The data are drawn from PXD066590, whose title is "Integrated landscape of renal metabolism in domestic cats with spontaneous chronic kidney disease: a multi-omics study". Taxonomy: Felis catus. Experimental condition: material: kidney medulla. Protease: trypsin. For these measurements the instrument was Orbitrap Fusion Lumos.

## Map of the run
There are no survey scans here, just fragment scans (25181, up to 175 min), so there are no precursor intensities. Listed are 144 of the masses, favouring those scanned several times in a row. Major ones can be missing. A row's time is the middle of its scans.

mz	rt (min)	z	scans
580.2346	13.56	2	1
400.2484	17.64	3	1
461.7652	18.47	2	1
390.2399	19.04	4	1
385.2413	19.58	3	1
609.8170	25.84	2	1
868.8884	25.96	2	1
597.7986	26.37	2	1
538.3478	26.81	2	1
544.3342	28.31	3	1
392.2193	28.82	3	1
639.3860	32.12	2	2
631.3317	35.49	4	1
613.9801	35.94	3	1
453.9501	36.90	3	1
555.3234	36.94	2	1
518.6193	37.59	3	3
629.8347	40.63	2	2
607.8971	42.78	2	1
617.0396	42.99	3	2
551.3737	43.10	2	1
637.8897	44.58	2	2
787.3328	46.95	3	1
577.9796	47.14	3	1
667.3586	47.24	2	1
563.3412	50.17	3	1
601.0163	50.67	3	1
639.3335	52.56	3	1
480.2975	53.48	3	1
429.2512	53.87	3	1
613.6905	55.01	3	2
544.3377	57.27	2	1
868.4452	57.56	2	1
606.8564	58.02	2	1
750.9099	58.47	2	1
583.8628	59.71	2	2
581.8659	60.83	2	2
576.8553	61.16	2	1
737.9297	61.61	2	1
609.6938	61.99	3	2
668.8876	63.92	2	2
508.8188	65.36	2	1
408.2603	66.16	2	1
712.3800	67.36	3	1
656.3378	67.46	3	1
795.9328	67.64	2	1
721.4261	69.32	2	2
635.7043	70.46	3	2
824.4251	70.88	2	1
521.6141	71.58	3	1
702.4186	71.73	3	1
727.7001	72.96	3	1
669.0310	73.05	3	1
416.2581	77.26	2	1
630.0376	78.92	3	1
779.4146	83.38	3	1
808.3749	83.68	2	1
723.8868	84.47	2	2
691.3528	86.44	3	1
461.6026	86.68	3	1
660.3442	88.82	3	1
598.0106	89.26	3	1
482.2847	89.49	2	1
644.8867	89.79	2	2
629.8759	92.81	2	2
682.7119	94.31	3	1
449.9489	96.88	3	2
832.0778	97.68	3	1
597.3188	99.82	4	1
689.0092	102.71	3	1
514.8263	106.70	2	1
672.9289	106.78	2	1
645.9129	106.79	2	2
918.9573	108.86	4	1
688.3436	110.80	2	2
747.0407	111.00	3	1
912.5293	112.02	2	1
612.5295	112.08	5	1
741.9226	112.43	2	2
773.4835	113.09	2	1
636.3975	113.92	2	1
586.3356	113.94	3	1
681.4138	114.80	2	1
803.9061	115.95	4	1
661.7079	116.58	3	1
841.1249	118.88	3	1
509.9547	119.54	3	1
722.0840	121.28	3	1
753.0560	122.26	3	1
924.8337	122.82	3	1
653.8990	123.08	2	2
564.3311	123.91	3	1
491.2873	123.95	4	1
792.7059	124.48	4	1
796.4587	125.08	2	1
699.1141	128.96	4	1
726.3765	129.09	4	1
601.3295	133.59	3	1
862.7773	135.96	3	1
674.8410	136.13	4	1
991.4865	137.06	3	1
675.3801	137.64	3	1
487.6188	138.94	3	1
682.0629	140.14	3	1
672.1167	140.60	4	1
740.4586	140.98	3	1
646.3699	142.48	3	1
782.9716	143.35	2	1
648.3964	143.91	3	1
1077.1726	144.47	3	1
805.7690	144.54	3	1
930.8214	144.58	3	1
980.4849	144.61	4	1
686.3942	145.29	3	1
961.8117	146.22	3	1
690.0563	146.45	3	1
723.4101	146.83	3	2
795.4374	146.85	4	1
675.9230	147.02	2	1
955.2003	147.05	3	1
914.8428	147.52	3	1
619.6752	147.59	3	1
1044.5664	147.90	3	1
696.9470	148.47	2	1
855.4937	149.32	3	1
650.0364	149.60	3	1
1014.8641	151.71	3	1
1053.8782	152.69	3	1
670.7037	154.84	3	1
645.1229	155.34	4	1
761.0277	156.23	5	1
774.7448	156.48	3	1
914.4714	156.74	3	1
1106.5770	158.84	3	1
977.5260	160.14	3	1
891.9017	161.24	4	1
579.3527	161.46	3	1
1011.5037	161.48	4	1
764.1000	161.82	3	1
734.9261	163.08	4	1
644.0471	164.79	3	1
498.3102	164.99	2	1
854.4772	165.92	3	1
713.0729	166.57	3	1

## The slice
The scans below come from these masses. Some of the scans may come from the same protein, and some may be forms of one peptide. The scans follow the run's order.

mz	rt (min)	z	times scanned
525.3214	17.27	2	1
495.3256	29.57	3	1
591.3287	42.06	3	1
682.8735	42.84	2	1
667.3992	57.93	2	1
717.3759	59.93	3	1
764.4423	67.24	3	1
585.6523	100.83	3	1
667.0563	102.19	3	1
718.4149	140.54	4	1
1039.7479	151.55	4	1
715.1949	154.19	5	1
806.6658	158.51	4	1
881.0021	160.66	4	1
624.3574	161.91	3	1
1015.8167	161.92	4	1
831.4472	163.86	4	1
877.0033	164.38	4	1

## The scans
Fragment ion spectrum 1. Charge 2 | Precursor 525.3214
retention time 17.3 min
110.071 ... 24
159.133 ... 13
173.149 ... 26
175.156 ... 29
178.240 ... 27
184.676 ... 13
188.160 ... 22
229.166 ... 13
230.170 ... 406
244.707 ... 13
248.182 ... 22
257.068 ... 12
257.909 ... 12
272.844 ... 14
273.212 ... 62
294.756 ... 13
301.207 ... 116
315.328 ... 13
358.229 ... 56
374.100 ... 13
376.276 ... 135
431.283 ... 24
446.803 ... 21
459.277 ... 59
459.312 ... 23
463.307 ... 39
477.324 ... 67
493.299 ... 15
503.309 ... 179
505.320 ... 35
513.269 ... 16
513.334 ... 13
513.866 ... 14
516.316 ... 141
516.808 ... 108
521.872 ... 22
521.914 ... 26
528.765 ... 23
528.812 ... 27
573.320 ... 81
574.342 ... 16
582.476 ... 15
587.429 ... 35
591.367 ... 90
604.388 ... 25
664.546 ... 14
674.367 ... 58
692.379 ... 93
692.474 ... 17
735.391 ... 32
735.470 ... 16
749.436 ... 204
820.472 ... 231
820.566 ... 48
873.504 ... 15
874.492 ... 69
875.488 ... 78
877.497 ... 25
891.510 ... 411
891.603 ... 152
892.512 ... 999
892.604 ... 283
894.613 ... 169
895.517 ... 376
Peptide call: no confident match

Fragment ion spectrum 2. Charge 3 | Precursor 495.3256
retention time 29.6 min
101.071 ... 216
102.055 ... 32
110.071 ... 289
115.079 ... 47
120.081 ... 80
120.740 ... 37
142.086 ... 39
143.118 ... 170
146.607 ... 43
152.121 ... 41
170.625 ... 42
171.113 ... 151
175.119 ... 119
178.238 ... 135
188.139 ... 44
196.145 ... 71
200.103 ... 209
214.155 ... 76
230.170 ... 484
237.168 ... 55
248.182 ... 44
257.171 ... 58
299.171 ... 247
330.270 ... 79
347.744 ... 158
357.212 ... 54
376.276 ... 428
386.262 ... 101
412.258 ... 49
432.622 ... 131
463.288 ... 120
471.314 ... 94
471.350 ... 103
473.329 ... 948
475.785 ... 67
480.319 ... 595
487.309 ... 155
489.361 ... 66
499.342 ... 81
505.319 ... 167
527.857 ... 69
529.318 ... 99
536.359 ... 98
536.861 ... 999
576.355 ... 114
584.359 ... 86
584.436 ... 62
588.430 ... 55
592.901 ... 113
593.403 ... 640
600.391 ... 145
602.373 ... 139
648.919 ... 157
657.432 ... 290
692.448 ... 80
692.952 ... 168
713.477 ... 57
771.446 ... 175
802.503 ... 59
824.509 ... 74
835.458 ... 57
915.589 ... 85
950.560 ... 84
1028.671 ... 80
Peptide call: VAQILK(tmt)EPK(tmt)
ID confidence: secure
From: ATP synthase peripheral stalk subunit OSCP, mitochondrial (ATP5PO, A0ABI7YNG7)
Ion assignments:
536.861  y5²⁺
473.329  y2
593.403  y6²⁺
480.319  y4²⁺
230.170  cleaved tag
376.276  y1
657.432  y7²⁺
299.171  b3
101.071  imm Q
200.103  internal AQ
143.118  a2
692.952  y8²⁺
648.919  y7-NH3²⁺
487.309  internal K(tmt)E
171.113  b2
600.391  internal LK(tmt)E
602.373  y3
471.350  internal LK(tmt)
471.314  y4-H2O²⁺
584.359  y3-H2O
527.857  y5-H2O²⁺
584.436  internal ILK(tmt)
713.477  internal ILK(tmt)E
237.168  y2²⁺
412.258  b4
102.055  imm E

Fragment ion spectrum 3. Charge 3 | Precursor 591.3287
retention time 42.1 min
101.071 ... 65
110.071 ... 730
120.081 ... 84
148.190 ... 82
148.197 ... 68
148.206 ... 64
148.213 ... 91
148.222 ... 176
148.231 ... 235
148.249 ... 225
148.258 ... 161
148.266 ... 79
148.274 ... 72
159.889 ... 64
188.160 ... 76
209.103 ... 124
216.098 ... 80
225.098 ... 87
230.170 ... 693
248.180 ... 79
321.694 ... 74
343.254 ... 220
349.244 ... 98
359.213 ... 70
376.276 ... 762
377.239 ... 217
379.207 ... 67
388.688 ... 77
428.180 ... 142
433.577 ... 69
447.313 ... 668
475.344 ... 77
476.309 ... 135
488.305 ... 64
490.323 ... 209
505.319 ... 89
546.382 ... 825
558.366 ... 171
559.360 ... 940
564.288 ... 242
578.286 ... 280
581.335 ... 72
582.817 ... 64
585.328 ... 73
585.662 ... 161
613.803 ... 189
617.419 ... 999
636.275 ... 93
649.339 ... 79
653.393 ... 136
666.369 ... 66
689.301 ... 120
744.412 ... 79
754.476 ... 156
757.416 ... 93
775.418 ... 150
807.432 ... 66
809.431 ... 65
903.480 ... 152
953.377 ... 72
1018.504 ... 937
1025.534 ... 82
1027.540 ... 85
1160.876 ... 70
Peptide call: (tmt)-FVDPSQDHAVAK(tmt)
ID confidence: secure
From: Afadin, adherens junction formation factor (AFDN, A0ABI7ZT48)
Ion assignments:
617.419  y4
1018.504  b7
546.382  y3
376.276  y1
110.071  imm H
230.170  cleaved tag
447.313  y2
578.286  b8²⁺
377.239  b1
613.803  b9²⁺
754.476  y5
903.480  b6
775.418  b5
428.180  internal DPSQ
476.309  b2
209.103  internal HA
349.244  a1
636.275  internal PSQDHA
120.081  imm F
216.098  internal SQ
585.328  parent-H2O³⁺
379.207  internal HAVA
101.071  imm Q
582.817  y9-NH3²⁺

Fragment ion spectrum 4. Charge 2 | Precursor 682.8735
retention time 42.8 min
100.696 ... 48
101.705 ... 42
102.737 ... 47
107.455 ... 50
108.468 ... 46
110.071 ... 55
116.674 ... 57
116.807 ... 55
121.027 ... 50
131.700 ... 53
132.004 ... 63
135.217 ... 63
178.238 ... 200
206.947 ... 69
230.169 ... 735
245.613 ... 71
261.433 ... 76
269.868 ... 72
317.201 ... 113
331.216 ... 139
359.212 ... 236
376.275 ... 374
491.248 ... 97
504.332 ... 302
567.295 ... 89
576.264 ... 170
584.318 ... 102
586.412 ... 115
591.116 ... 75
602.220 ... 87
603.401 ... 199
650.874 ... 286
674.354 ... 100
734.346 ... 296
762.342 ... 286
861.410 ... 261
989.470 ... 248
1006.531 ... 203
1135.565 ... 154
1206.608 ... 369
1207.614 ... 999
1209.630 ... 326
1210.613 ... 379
Peptide call: (tmt)-EC(cam)GWVQK(tmt)
ID confidence: secure
From: Spondin-1 (SPON1, A0ABI7XIF1)
Ion assignments:
230.169  cleaved tag
376.275  y1
504.332  y2
734.346  a4
762.342  b4
861.410  b5
989.470  b6
359.212  b1
1006.531  y6
603.401  y3
576.264  b3
331.216  a1
674.354  parent-NH3²⁺
491.248  a2

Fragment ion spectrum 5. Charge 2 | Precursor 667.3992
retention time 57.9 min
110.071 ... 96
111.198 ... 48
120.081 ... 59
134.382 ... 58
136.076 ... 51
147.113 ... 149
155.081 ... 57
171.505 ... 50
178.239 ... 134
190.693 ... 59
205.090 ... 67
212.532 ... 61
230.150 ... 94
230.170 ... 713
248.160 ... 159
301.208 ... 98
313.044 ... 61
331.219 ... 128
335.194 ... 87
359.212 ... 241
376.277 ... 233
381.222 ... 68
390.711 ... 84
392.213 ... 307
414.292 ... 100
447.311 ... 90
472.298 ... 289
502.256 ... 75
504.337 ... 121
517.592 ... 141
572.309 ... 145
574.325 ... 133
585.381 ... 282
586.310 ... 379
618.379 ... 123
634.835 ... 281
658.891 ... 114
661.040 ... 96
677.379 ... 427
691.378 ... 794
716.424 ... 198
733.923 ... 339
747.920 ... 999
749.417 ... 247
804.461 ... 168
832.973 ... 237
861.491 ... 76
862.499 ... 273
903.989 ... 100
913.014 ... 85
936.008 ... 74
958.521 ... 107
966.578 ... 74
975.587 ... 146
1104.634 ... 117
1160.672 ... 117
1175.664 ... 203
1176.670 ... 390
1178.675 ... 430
Peptide call: (tmt)-ELLMNQK(tmt)
ID confidence: secure
From: Family with sequence similarity 107 member B (FAM107B, A0ABI7XW50)
Ion assignments:
230.170  cleaved tag
472.298  b2
585.381  b3
862.499  y5
749.417  y4
359.212  b1
376.277  y1
716.424  b4
975.587  y6
331.219  a1
618.379  y3
504.337  y2
658.891  parent-NH3²⁺
958.521  b6

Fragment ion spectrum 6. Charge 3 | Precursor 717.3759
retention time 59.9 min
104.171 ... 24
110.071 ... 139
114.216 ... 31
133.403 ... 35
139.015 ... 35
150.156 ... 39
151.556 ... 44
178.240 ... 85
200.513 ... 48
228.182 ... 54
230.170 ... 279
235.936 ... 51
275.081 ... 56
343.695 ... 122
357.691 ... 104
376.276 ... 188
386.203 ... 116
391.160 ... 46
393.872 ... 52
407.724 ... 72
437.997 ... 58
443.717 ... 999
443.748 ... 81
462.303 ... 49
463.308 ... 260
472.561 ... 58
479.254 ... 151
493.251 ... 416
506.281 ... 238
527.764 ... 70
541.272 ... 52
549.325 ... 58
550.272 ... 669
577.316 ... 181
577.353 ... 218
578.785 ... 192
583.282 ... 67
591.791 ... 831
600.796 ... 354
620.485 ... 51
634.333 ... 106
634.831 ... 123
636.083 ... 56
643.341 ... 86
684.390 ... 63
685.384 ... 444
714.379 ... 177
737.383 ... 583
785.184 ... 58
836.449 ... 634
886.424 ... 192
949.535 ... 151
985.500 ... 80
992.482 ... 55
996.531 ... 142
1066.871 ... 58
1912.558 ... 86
Peptide call: no reliable match
Some peaks fit a peptide that may have been co-isolated: (tmt)-FEAHGDVNTIVC(cam)NSK(tmt), charge 3, m/z 717.04; its peaks: y1 376.276, y2 463.308, b2 506.281, b3 577.316, y3 577.353, b4 714.379, y4 737.383, y5 836.449, b6 886.424, y6 949.535, b7 985.500

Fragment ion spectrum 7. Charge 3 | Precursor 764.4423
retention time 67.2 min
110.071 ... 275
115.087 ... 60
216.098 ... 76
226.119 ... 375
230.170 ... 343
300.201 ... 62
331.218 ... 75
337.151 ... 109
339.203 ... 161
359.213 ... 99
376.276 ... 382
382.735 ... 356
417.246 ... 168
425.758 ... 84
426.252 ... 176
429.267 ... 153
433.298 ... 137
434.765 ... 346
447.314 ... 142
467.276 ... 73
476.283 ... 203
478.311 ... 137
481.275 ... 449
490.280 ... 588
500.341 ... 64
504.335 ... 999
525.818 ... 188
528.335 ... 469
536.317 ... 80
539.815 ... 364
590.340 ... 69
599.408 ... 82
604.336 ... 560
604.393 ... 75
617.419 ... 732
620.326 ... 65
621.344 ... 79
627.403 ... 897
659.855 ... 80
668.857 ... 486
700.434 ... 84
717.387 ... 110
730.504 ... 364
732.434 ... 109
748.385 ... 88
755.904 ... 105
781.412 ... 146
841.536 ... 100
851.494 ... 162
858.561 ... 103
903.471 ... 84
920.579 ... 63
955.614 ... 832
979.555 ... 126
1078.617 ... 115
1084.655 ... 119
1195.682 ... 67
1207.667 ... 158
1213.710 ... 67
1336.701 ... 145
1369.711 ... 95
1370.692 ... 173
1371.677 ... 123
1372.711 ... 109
Peptide call: (tmt)-AQVVHSQVEEPQLLGAK(tmt)
ID confidence: secure
From: Fucose kinase (FCSK, A0ABI7WAI7)
Ion assignments:
504.335  y3
627.403  b4
955.614  y7
617.419  y4
490.280  b7²⁺
604.336  b9²⁺
668.857  b10²⁺
528.335  b3
481.275  b7-H2O²⁺
376.276  y1
226.119  internal PQ
539.815  b8²⁺
730.504  y5
382.735  b5²⁺
230.170  cleaved tag
110.071  imm H
426.252  b6²⁺
417.246  b6-H2O²⁺
851.494  b6
339.203  internal PQL
1207.667  b9
429.267  b2
781.412  b12²⁺
1336.701  b10
447.314  y2
478.311  y7²⁺
979.555  b7
1084.655  y8
1078.617  b8
717.387  b11²⁺
858.561  y6
841.536  y6-NH3
599.408  y4-H2O
659.855  b10-H2O²⁺
216.098  internal SQ
1213.710  y9
1195.682  y9-H2O
500.341  a3

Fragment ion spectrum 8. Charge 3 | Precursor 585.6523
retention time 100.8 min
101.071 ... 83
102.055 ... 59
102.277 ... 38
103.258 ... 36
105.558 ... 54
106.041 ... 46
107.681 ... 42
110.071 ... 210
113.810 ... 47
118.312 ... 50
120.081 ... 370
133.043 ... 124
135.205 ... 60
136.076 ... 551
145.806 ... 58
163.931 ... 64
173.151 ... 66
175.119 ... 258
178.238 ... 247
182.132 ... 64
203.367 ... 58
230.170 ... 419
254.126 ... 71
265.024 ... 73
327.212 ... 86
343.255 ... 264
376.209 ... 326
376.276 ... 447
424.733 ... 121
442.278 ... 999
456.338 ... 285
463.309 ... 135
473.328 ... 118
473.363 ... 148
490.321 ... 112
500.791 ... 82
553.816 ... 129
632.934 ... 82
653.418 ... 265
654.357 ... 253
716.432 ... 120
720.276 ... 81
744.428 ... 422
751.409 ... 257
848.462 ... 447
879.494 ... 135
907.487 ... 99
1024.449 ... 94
Peptide call: (tmt)-LLQC(cam)YPPPDPAVR
ID confidence: secure
From: AP-2 complex subunit alpha (AP2A2, A0ABI7W4J1)
Ion assignments:
442.278  y4
136.076  imm Y
848.462  y8
744.428  b4
230.170  cleaved tag
376.209  y7²⁺
456.338  b2
343.255  b1
175.119  y1
751.409  y7
654.357  y6
879.494  a5
133.043  imm C(cam)
424.733  y8²⁺
716.432  a4
907.487  b5
327.212  y3-H2O
101.071  imm Q

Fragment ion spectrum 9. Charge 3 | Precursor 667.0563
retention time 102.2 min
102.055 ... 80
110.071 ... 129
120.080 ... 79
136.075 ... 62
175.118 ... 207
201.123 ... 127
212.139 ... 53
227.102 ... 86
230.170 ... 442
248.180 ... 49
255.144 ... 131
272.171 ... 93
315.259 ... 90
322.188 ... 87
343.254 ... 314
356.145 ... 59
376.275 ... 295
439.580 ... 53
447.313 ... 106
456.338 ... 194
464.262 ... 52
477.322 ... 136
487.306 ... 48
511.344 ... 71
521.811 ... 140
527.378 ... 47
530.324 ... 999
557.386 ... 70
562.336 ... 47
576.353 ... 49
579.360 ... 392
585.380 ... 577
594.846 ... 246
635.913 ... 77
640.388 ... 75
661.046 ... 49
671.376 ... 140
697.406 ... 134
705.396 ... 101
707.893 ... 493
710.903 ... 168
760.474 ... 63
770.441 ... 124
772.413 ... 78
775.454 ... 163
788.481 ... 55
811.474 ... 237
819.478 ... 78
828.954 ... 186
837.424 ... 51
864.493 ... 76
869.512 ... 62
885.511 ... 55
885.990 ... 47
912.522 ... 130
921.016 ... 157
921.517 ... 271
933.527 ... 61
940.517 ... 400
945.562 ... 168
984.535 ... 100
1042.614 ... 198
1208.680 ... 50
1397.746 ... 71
Peptide call: (tmt)-LLEPEEPGLGRPPLPR
ID confidence: secure
From: Afadin, adherens junction formation factor (AFDN, A0ABI7ZT48)
Ion assignments:
530.324  y10²⁺
585.380  b3
707.893  y13²⁺
230.170  cleaved tag
940.517  b6
579.360  y5
343.254  b1
594.846  y11²⁺
811.474  b5
175.118  y1
1042.614  y10-NH3
456.338  b2
828.954  y15²⁺
945.562  y9-NH3
710.903  b11²⁺
775.454  y7-NH3
521.811  y10-NH3²⁺
255.144  y2-NH3
912.522  a6
272.171  y2
315.259  a1
227.102  internal EP
102.055  imm E
772.413  y14²⁺
864.493  b14²⁺
1397.746  y13-NH3
557.386  a3
356.145  internal EPE
661.046  parent-H2O³⁺
562.336  y5-NH3

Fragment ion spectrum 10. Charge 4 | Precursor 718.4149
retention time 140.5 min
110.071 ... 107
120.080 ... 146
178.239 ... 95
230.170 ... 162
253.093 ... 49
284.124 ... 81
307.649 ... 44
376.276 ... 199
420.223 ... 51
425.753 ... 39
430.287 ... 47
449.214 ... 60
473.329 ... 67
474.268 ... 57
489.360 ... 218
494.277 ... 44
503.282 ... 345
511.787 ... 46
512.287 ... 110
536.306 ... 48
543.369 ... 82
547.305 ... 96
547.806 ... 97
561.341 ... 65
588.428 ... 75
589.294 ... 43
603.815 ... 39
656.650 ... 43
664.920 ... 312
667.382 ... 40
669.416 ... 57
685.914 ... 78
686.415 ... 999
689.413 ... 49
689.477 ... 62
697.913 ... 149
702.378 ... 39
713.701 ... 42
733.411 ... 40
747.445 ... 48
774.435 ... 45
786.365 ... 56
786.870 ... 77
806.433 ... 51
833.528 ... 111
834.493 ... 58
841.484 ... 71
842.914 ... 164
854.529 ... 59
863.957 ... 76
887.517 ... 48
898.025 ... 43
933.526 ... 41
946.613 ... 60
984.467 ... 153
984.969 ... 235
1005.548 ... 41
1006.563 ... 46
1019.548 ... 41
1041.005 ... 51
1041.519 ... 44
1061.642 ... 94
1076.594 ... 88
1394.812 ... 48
Peptide call: (tmt)-TVIGSFNGALSTVPVHDLGSTVIK(tmt)
ID confidence: secure
From: Acetyl-CoA acetyltransferase 2 (HMGCLL1, A0ABI7Z4M2)
Ion assignments:
489.360  y2
376.276  y1
230.170  cleaved tag
697.913  y11²⁺
120.080  imm F
833.528  y6
110.071  imm H
1061.642  y8
1076.594  b9
543.369  b3
588.428  y3
841.484  y14²⁺
689.477  y4
449.214  internal PVHD
946.613  y7
834.493  b6
669.416  b5-H2O
1394.812  y11
747.445  y12²⁺
430.287  b2
898.025  y15²⁺
1005.548  b8

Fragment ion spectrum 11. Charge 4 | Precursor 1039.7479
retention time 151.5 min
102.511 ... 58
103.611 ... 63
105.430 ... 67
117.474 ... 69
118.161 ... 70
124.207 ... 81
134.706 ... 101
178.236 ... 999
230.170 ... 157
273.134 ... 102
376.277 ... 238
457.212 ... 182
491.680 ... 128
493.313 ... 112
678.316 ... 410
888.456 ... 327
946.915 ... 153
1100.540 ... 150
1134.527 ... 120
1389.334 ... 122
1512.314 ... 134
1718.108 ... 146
Peptide call: (tmt)-MGEMPLMDSILC(cam)DGLTDAFHNYHM(ox)GITAENVAK(tmt)
ID confidence: uncertain
Alternatives: (tmt)-MGEMPLM(ox)DSILC(cam)DGLTDAFHNYHMGITAENVAK(tmt) - outside chance
The peaks do not settle the modification site.
From: Acetyl-CoA acetyltransferase 2 (HMGCLL1, A0ABI7Z4M2), if the peptide is right
Ion assignments for the leading candidate:
678.316  b4
888.456  b6
376.277  y1
457.212  internal PLMD
230.170  cleaved tag
1134.527  b8

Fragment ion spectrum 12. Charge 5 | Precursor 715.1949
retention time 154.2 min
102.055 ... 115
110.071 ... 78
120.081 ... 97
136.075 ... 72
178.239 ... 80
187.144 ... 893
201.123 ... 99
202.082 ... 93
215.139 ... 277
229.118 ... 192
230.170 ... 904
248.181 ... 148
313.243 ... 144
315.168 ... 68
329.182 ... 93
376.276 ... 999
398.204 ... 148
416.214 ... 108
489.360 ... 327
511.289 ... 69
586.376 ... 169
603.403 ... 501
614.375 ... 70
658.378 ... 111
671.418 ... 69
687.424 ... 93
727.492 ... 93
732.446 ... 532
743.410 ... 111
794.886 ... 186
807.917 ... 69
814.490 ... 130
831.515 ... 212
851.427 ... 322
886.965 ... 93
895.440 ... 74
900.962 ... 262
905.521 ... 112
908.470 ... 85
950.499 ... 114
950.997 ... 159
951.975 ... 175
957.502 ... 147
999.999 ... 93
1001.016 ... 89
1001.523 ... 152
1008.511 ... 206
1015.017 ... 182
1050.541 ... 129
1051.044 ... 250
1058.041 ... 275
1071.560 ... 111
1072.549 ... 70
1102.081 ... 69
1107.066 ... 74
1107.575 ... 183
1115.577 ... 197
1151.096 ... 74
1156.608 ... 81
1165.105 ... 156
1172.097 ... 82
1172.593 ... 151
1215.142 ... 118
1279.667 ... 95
Peptide call: (tmt)-TLNSISTSTDAASVVHSTDLVVEAIVENLK(tmt)
ID confidence: probable
From: 3-hydroxyacyl-CoA dehydrogenase (HADH, A0ABI7YC58)
Ion assignments:
376.276  y1
230.170  cleaved tag
732.446  y4
603.403  y3
489.360  y2
831.515  y5
1115.577  b20²⁺
1107.575  b20-NH3²⁺ 13C
586.376  y3-NH3
950.997  b17²⁺
1165.105  b21²⁺
1001.523  b18²⁺
814.490  y5-NH3
102.055  imm E
329.182  internal AASV
110.071  imm H
1107.066  b20-NH3²⁺
315.168  internal LNS

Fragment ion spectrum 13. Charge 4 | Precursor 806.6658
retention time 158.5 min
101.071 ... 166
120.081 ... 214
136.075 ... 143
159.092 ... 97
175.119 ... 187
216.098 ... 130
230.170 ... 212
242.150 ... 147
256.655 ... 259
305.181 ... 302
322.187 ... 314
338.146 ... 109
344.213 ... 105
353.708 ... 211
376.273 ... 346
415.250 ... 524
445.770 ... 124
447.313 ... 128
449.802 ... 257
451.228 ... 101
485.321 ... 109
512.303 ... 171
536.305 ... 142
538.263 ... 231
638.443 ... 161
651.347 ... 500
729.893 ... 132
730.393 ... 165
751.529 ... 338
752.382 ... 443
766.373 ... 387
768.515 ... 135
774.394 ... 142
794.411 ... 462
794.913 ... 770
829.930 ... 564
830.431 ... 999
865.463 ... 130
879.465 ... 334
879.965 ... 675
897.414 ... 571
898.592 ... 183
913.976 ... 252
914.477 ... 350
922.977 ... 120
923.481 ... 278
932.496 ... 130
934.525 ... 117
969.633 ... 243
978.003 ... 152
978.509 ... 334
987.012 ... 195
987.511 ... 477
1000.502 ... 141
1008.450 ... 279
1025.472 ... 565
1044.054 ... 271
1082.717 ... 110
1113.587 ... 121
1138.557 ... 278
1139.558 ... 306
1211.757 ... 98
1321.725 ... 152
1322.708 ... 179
Peptide call: (tmt)-NAPPPLASC(cam)LAHEAVSQLLQMDLSEFR
ID confidence: secure
From: PPM-type phosphatase domain-containing protein (PPM1F, A0ABI8A8B7)
Ion assignments:
830.431  b14²⁺ 13C
794.913  b13²⁺ 13C
879.965  b15²⁺ 13C
897.414  y7
1025.472  y8
829.930  b14²⁺
415.250  b2
651.347  y5
794.411  b13²⁺
766.373  y6
914.477  b16-H2O²⁺ 13C
978.509  b17-H2O²⁺ 13C
879.465  b15²⁺
322.187  y2
1139.558  y9 13C
1008.450  y8-NH3
1138.557  y9
913.976  b16-H2O²⁺
538.263  y4
120.081  imm F
230.170  cleaved tag
987.012  b17²⁺
175.119  y1
512.303  b3
101.071  imm Q
730.393  b12²⁺ 13C
978.003  b17-H2O²⁺
1321.725  b11
242.150  internal QL
774.394  y13-H2O²⁺
729.893  b12²⁺
216.098  internal SQ
922.977  b16²⁺
338.146  internal AHE
344.213  b1
451.228  y3

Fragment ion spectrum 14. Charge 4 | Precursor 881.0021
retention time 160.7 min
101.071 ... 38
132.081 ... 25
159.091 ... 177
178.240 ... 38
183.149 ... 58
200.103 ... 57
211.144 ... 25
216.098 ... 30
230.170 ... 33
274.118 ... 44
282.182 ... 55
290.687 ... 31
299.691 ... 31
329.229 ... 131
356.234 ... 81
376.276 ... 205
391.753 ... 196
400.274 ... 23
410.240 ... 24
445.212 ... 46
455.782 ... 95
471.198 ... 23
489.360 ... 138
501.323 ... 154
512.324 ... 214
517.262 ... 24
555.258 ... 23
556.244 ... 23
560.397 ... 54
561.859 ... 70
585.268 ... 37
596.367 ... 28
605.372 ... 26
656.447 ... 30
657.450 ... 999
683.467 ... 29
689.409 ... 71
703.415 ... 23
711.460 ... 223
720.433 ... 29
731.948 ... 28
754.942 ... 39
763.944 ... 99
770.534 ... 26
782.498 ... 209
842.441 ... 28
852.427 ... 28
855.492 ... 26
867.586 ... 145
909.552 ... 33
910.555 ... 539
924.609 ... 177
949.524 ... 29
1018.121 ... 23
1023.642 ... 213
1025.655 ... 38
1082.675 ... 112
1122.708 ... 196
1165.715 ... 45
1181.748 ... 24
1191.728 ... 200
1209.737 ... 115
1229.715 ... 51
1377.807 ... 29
Peptide call: (tmt)-GLTPLAQIVSWSQVGVEPSIM(ox)GTGPIPAIK(tmt)
ID confidence: secure
From: Acetyl-CoA acetyltransferase 2 (HMGCLL1, A0ABI7Z4M2)
Ion assignments:
657.450  y4
910.555  b7
711.460  b5
1023.642  b8
782.498  b6
376.276  y1
1191.728  b10-H2O
1122.708  b9
924.609  y7
159.091  imm W
501.323  b3
867.586  y6
489.360  y2
329.229  y4²⁺
1209.737  b10
1082.675  y9
763.944  y13²⁺
183.149  internal PL-CO
200.103  internal AQ
282.182  internal PLA
560.397  y3
1229.715  y10
445.212  internal PSIM(ox)
1165.715  y10-CH4SO
274.118  internal SW
754.942  y13-H2O²⁺
101.071  imm Q
1025.655  y8
230.170  cleaved tag
216.098  internal SQ
683.467  a5
1377.807  b11-H2O
731.948  y13-CH4SO²⁺
770.534  y5
211.144  internal PL
410.240  internal PLAQ
1181.748  a10
400.274  b2

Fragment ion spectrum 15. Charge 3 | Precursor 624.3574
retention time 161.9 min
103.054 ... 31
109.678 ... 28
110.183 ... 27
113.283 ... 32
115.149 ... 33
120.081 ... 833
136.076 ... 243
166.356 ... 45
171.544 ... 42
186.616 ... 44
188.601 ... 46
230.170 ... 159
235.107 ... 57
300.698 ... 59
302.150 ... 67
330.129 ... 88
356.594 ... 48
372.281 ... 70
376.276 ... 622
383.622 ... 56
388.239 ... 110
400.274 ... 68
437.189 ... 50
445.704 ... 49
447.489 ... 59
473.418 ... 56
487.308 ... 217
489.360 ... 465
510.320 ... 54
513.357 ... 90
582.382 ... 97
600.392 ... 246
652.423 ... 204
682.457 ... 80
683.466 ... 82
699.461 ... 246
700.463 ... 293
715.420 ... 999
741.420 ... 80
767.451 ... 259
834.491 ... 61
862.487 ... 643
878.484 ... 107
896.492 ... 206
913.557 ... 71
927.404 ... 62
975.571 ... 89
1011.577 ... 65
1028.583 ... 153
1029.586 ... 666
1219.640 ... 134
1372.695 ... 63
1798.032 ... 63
Peptide call: (tmt)-SAVLDFIEDYLK(tmt)
ID confidence: secure
From: Syntaxin-18 (STX18, A0ABI8A0J2)
Ion assignments:
715.420  b5
120.081  imm F
862.487  b6
376.276  y1
489.360  y2
767.451  y4
600.392  b4
136.076  imm Y
487.308  b3
896.492  y5
652.423  y3
230.170  cleaved tag
1219.640  b9
388.239  b2
878.484  y5-H2O
582.382  b4-H2O
975.571  b7
834.491  a6

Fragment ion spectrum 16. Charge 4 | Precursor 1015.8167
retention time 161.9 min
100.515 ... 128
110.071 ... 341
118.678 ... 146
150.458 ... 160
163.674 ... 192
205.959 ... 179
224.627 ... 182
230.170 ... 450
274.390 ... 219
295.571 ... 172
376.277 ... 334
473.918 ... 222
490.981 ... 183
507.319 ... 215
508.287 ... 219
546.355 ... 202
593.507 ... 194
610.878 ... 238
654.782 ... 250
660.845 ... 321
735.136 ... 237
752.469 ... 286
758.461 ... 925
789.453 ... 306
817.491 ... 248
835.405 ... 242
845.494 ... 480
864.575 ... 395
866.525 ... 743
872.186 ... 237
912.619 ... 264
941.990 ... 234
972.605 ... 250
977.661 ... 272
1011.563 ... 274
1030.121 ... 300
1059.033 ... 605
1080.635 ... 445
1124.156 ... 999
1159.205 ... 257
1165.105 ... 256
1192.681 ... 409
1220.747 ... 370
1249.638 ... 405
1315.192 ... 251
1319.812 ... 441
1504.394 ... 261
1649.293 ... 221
Compared with scan 12, the neutral mass is about 488.30 Da heavier. Recurring here: scan 12's b21²⁺ and y1. Moved by the same mass: scan 12's y2 to 977.661 (y4 here), y4 to 1220.747 (y6 here), y5 to 1319.812 (y7 here).
Peptide call: (tmt)-TLNSISTSTDAASVVHSTDLVVEAIVENLK(tmt)MK(tmt)
ID confidence: secure
From: 3-hydroxyacyl-CoA dehydrogenase (HADH, A0ABI7YC58)
Ion assignments:
1124.156  y16²⁺
758.461  b5
866.525  y11²⁺
1059.033  b19²⁺
845.494  b6
230.170  cleaved tag
1080.635  y15²⁺
1319.812  y7
1192.681  y17²⁺
1249.638  b10
864.575  y3
1220.747  y6
110.071  imm H
376.277  y1
1030.121  y14²⁺
752.469  y9²⁺
1011.563  parent-NH3⁴⁺
977.661  y4
1165.105  b21²⁺
972.605  y13²⁺
610.878  y6²⁺
941.990  b17-H2O²⁺
507.319  y2
546.355  y5²⁺

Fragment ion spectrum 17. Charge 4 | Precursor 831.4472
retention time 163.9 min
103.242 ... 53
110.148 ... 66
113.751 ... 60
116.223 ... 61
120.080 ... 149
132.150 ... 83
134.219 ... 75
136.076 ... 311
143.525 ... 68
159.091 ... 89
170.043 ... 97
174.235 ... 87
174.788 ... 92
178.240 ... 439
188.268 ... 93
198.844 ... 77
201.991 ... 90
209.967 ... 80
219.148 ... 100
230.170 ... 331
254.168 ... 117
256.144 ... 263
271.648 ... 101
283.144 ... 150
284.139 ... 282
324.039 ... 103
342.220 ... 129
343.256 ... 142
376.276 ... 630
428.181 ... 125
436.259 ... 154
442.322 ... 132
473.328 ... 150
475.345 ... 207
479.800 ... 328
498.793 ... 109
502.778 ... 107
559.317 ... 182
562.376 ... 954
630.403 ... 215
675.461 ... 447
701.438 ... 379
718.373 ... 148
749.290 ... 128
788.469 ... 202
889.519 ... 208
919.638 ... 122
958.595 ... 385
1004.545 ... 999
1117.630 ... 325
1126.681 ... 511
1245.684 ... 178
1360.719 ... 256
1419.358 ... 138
Peptide call: (tmt)-IVTSASTDLQDYTYYFVPAPWLSVK(tmt)
ID confidence: secure
From: AP-2 complex subunit alpha (AP2A2, A0ABI7W4J1)
Ion assignments:
1004.545  b8
562.376  y3
376.276  y1
1126.681  y8
675.461  y4
958.595  y6
701.438  b5
230.170  cleaved tag
479.800  y6²⁺
1117.630  b9
136.076  imm Y
284.139  internal PW
256.144  internal PW-CO
1360.719  b11
630.403  b4
889.519  b7
475.345  y2
788.469  b6
1245.684  b10
120.080  imm F
343.256  b1
442.322  b2
428.181  internal YTY
159.091  imm W

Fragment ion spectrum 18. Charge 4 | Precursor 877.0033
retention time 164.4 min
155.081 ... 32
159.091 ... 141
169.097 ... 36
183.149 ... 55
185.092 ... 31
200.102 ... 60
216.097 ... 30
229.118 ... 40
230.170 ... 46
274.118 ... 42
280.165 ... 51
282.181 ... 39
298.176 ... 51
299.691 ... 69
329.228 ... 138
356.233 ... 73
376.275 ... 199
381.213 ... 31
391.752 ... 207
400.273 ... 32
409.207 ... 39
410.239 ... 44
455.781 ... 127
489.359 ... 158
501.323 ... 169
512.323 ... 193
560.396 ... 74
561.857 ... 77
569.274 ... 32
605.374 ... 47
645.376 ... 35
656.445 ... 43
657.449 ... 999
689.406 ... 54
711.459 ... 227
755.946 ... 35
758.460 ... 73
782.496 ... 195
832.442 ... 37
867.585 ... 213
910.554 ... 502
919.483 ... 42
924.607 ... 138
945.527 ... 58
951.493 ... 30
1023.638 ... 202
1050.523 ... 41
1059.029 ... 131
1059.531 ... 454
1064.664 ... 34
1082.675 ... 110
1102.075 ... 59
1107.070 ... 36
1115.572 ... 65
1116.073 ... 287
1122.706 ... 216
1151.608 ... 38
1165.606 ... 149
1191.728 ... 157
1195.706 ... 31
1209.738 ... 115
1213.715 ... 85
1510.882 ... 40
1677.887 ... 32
Compared with scan 14, this peptide measures about 16.00 Da lighter. The peaks in common include that scan's y1, y2, y3, y4, y4²⁺, y6, y7 and y9. Shifted by that mass, divided by the ion's charge: that scan's y10 to 1213.715, y13²⁺ to 755.946.
Peptide call: (tmt)-GLTPLAQIVSWSQVGVEPSIMGTGPIPAIK(tmt)
ID confidence: secure
From: Acetyl-CoA acetyltransferase 2 (HMGCLL1, A0ABI7Z4M2)
Ion assignments:
657.449  y4
910.554  b7
711.459  b5
1122.706  b9
867.585  y6
1023.638  b8
376.275  y1
782.496  b6
501.323  b3
489.359  y2
1191.728  b10-H2O
159.091  imm W
329.228  y4²⁺
924.607  y7
1209.738  b10
1082.675  y9
1213.715  y10
560.396  y3
200.102  internal AQ
298.176  internal PSI
280.165  internal PSI-H2O
230.170  cleaved tag
410.239  internal PLAQ
274.118  internal SW
1510.882  y13
229.118  internal VE
282.181  internal PLA
169.097  internal PA
755.946  y13²⁺
1064.664  y9-H2O
400.273  b2
155.081  internal GP
1195.706  y10-H2O
185.092  internal PS
216.097  internal SQ

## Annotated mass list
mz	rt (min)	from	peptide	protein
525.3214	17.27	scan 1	unlabelled	-
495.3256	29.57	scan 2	VAQILK(tmt)EPK(tmt)	ATP5PO
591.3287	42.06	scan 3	(tmt)-FVDPSQDHAVAK(tmt)	AFDN
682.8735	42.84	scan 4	(tmt)-EC(cam)GWVQK(tmt)	SPON1
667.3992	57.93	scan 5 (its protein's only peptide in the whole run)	(tmt)-ELLMNQK(tmt)	FAM107B (rests on one peptide)
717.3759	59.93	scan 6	unlabelled	-
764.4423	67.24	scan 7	(tmt)-AQVVHSQVEEPQLLGAK(tmt)	FCSK
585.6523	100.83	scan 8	(tmt)-LLQC(cam)YPPPDPAVR	AP2A2
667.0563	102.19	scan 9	(tmt)-LLEPEEPGLGRPPLPR	AFDN
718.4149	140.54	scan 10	(tmt)-TVIGSFNGALSTVPVHDLGSTVIK(tmt)	HMGCLL1
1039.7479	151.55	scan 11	(tmt)-MGEMPLMDSILC(cam)DGLTDAFHNYHM(ox)GITAENVAK(tmt) (uncertain)	HMGCLL1, if the peptide is right
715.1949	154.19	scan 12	(tmt)-TLNSISTSTDAASVVHSTDLVVEAIVENLK(tmt)	HADH
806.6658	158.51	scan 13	(tmt)-NAPPPLASC(cam)LAHEAVSQLLQMDLSEFR	PPM1F
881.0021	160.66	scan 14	(tmt)-GLTPLAQIVSWSQVGVEPSIM(ox)GTGPIPAIK(tmt)	HMGCLL1
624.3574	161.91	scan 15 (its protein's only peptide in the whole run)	(tmt)-SAVLDFIEDYLK(tmt)	STX18 (rests on one peptide)
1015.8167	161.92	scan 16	(tmt)-TLNSISTSTDAASVVHSTDLVVEAIVENLK(tmt)MK(tmt)	HADH
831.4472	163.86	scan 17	(tmt)-IVTSASTDLQDYTYYFVPAPWLSVK(tmt)	AP2A2
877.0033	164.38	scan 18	(tmt)-GLTPLAQIVSWSQVGVEPSIMGTGPIPAIK(tmt)	HMGCLL1

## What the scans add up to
- Scans 3 and 9: 2 peptides of Afadin, adherens junction formation factor (AFDN, A0ABI7ZT48). These scans cover residues 457-468 and 1622-1637 of its 1816 residues.
- Scans 8 and 17: 2 peptides of AP-2 complex subunit alpha (AP2A2, A0ABI7W4J1). These scans cover residues 236-260 and 264-276 of its 941 residues.
- Scans 10, 14 and 18: 2 peptides of Acetyl-CoA acetyltransferase 2 (HMGCLL1, A0ABI7Z4M2). These scans cover residues 135-158 and 392-421 of its 516 residues. Scan 11 may belong here too.
- Scans 12 and 16: 2 peptides of 3-hydroxyacyl-CoA dehydrogenase (HADH, A0ABI7YC58). These scans cover residues 96-127 of its 314 residues.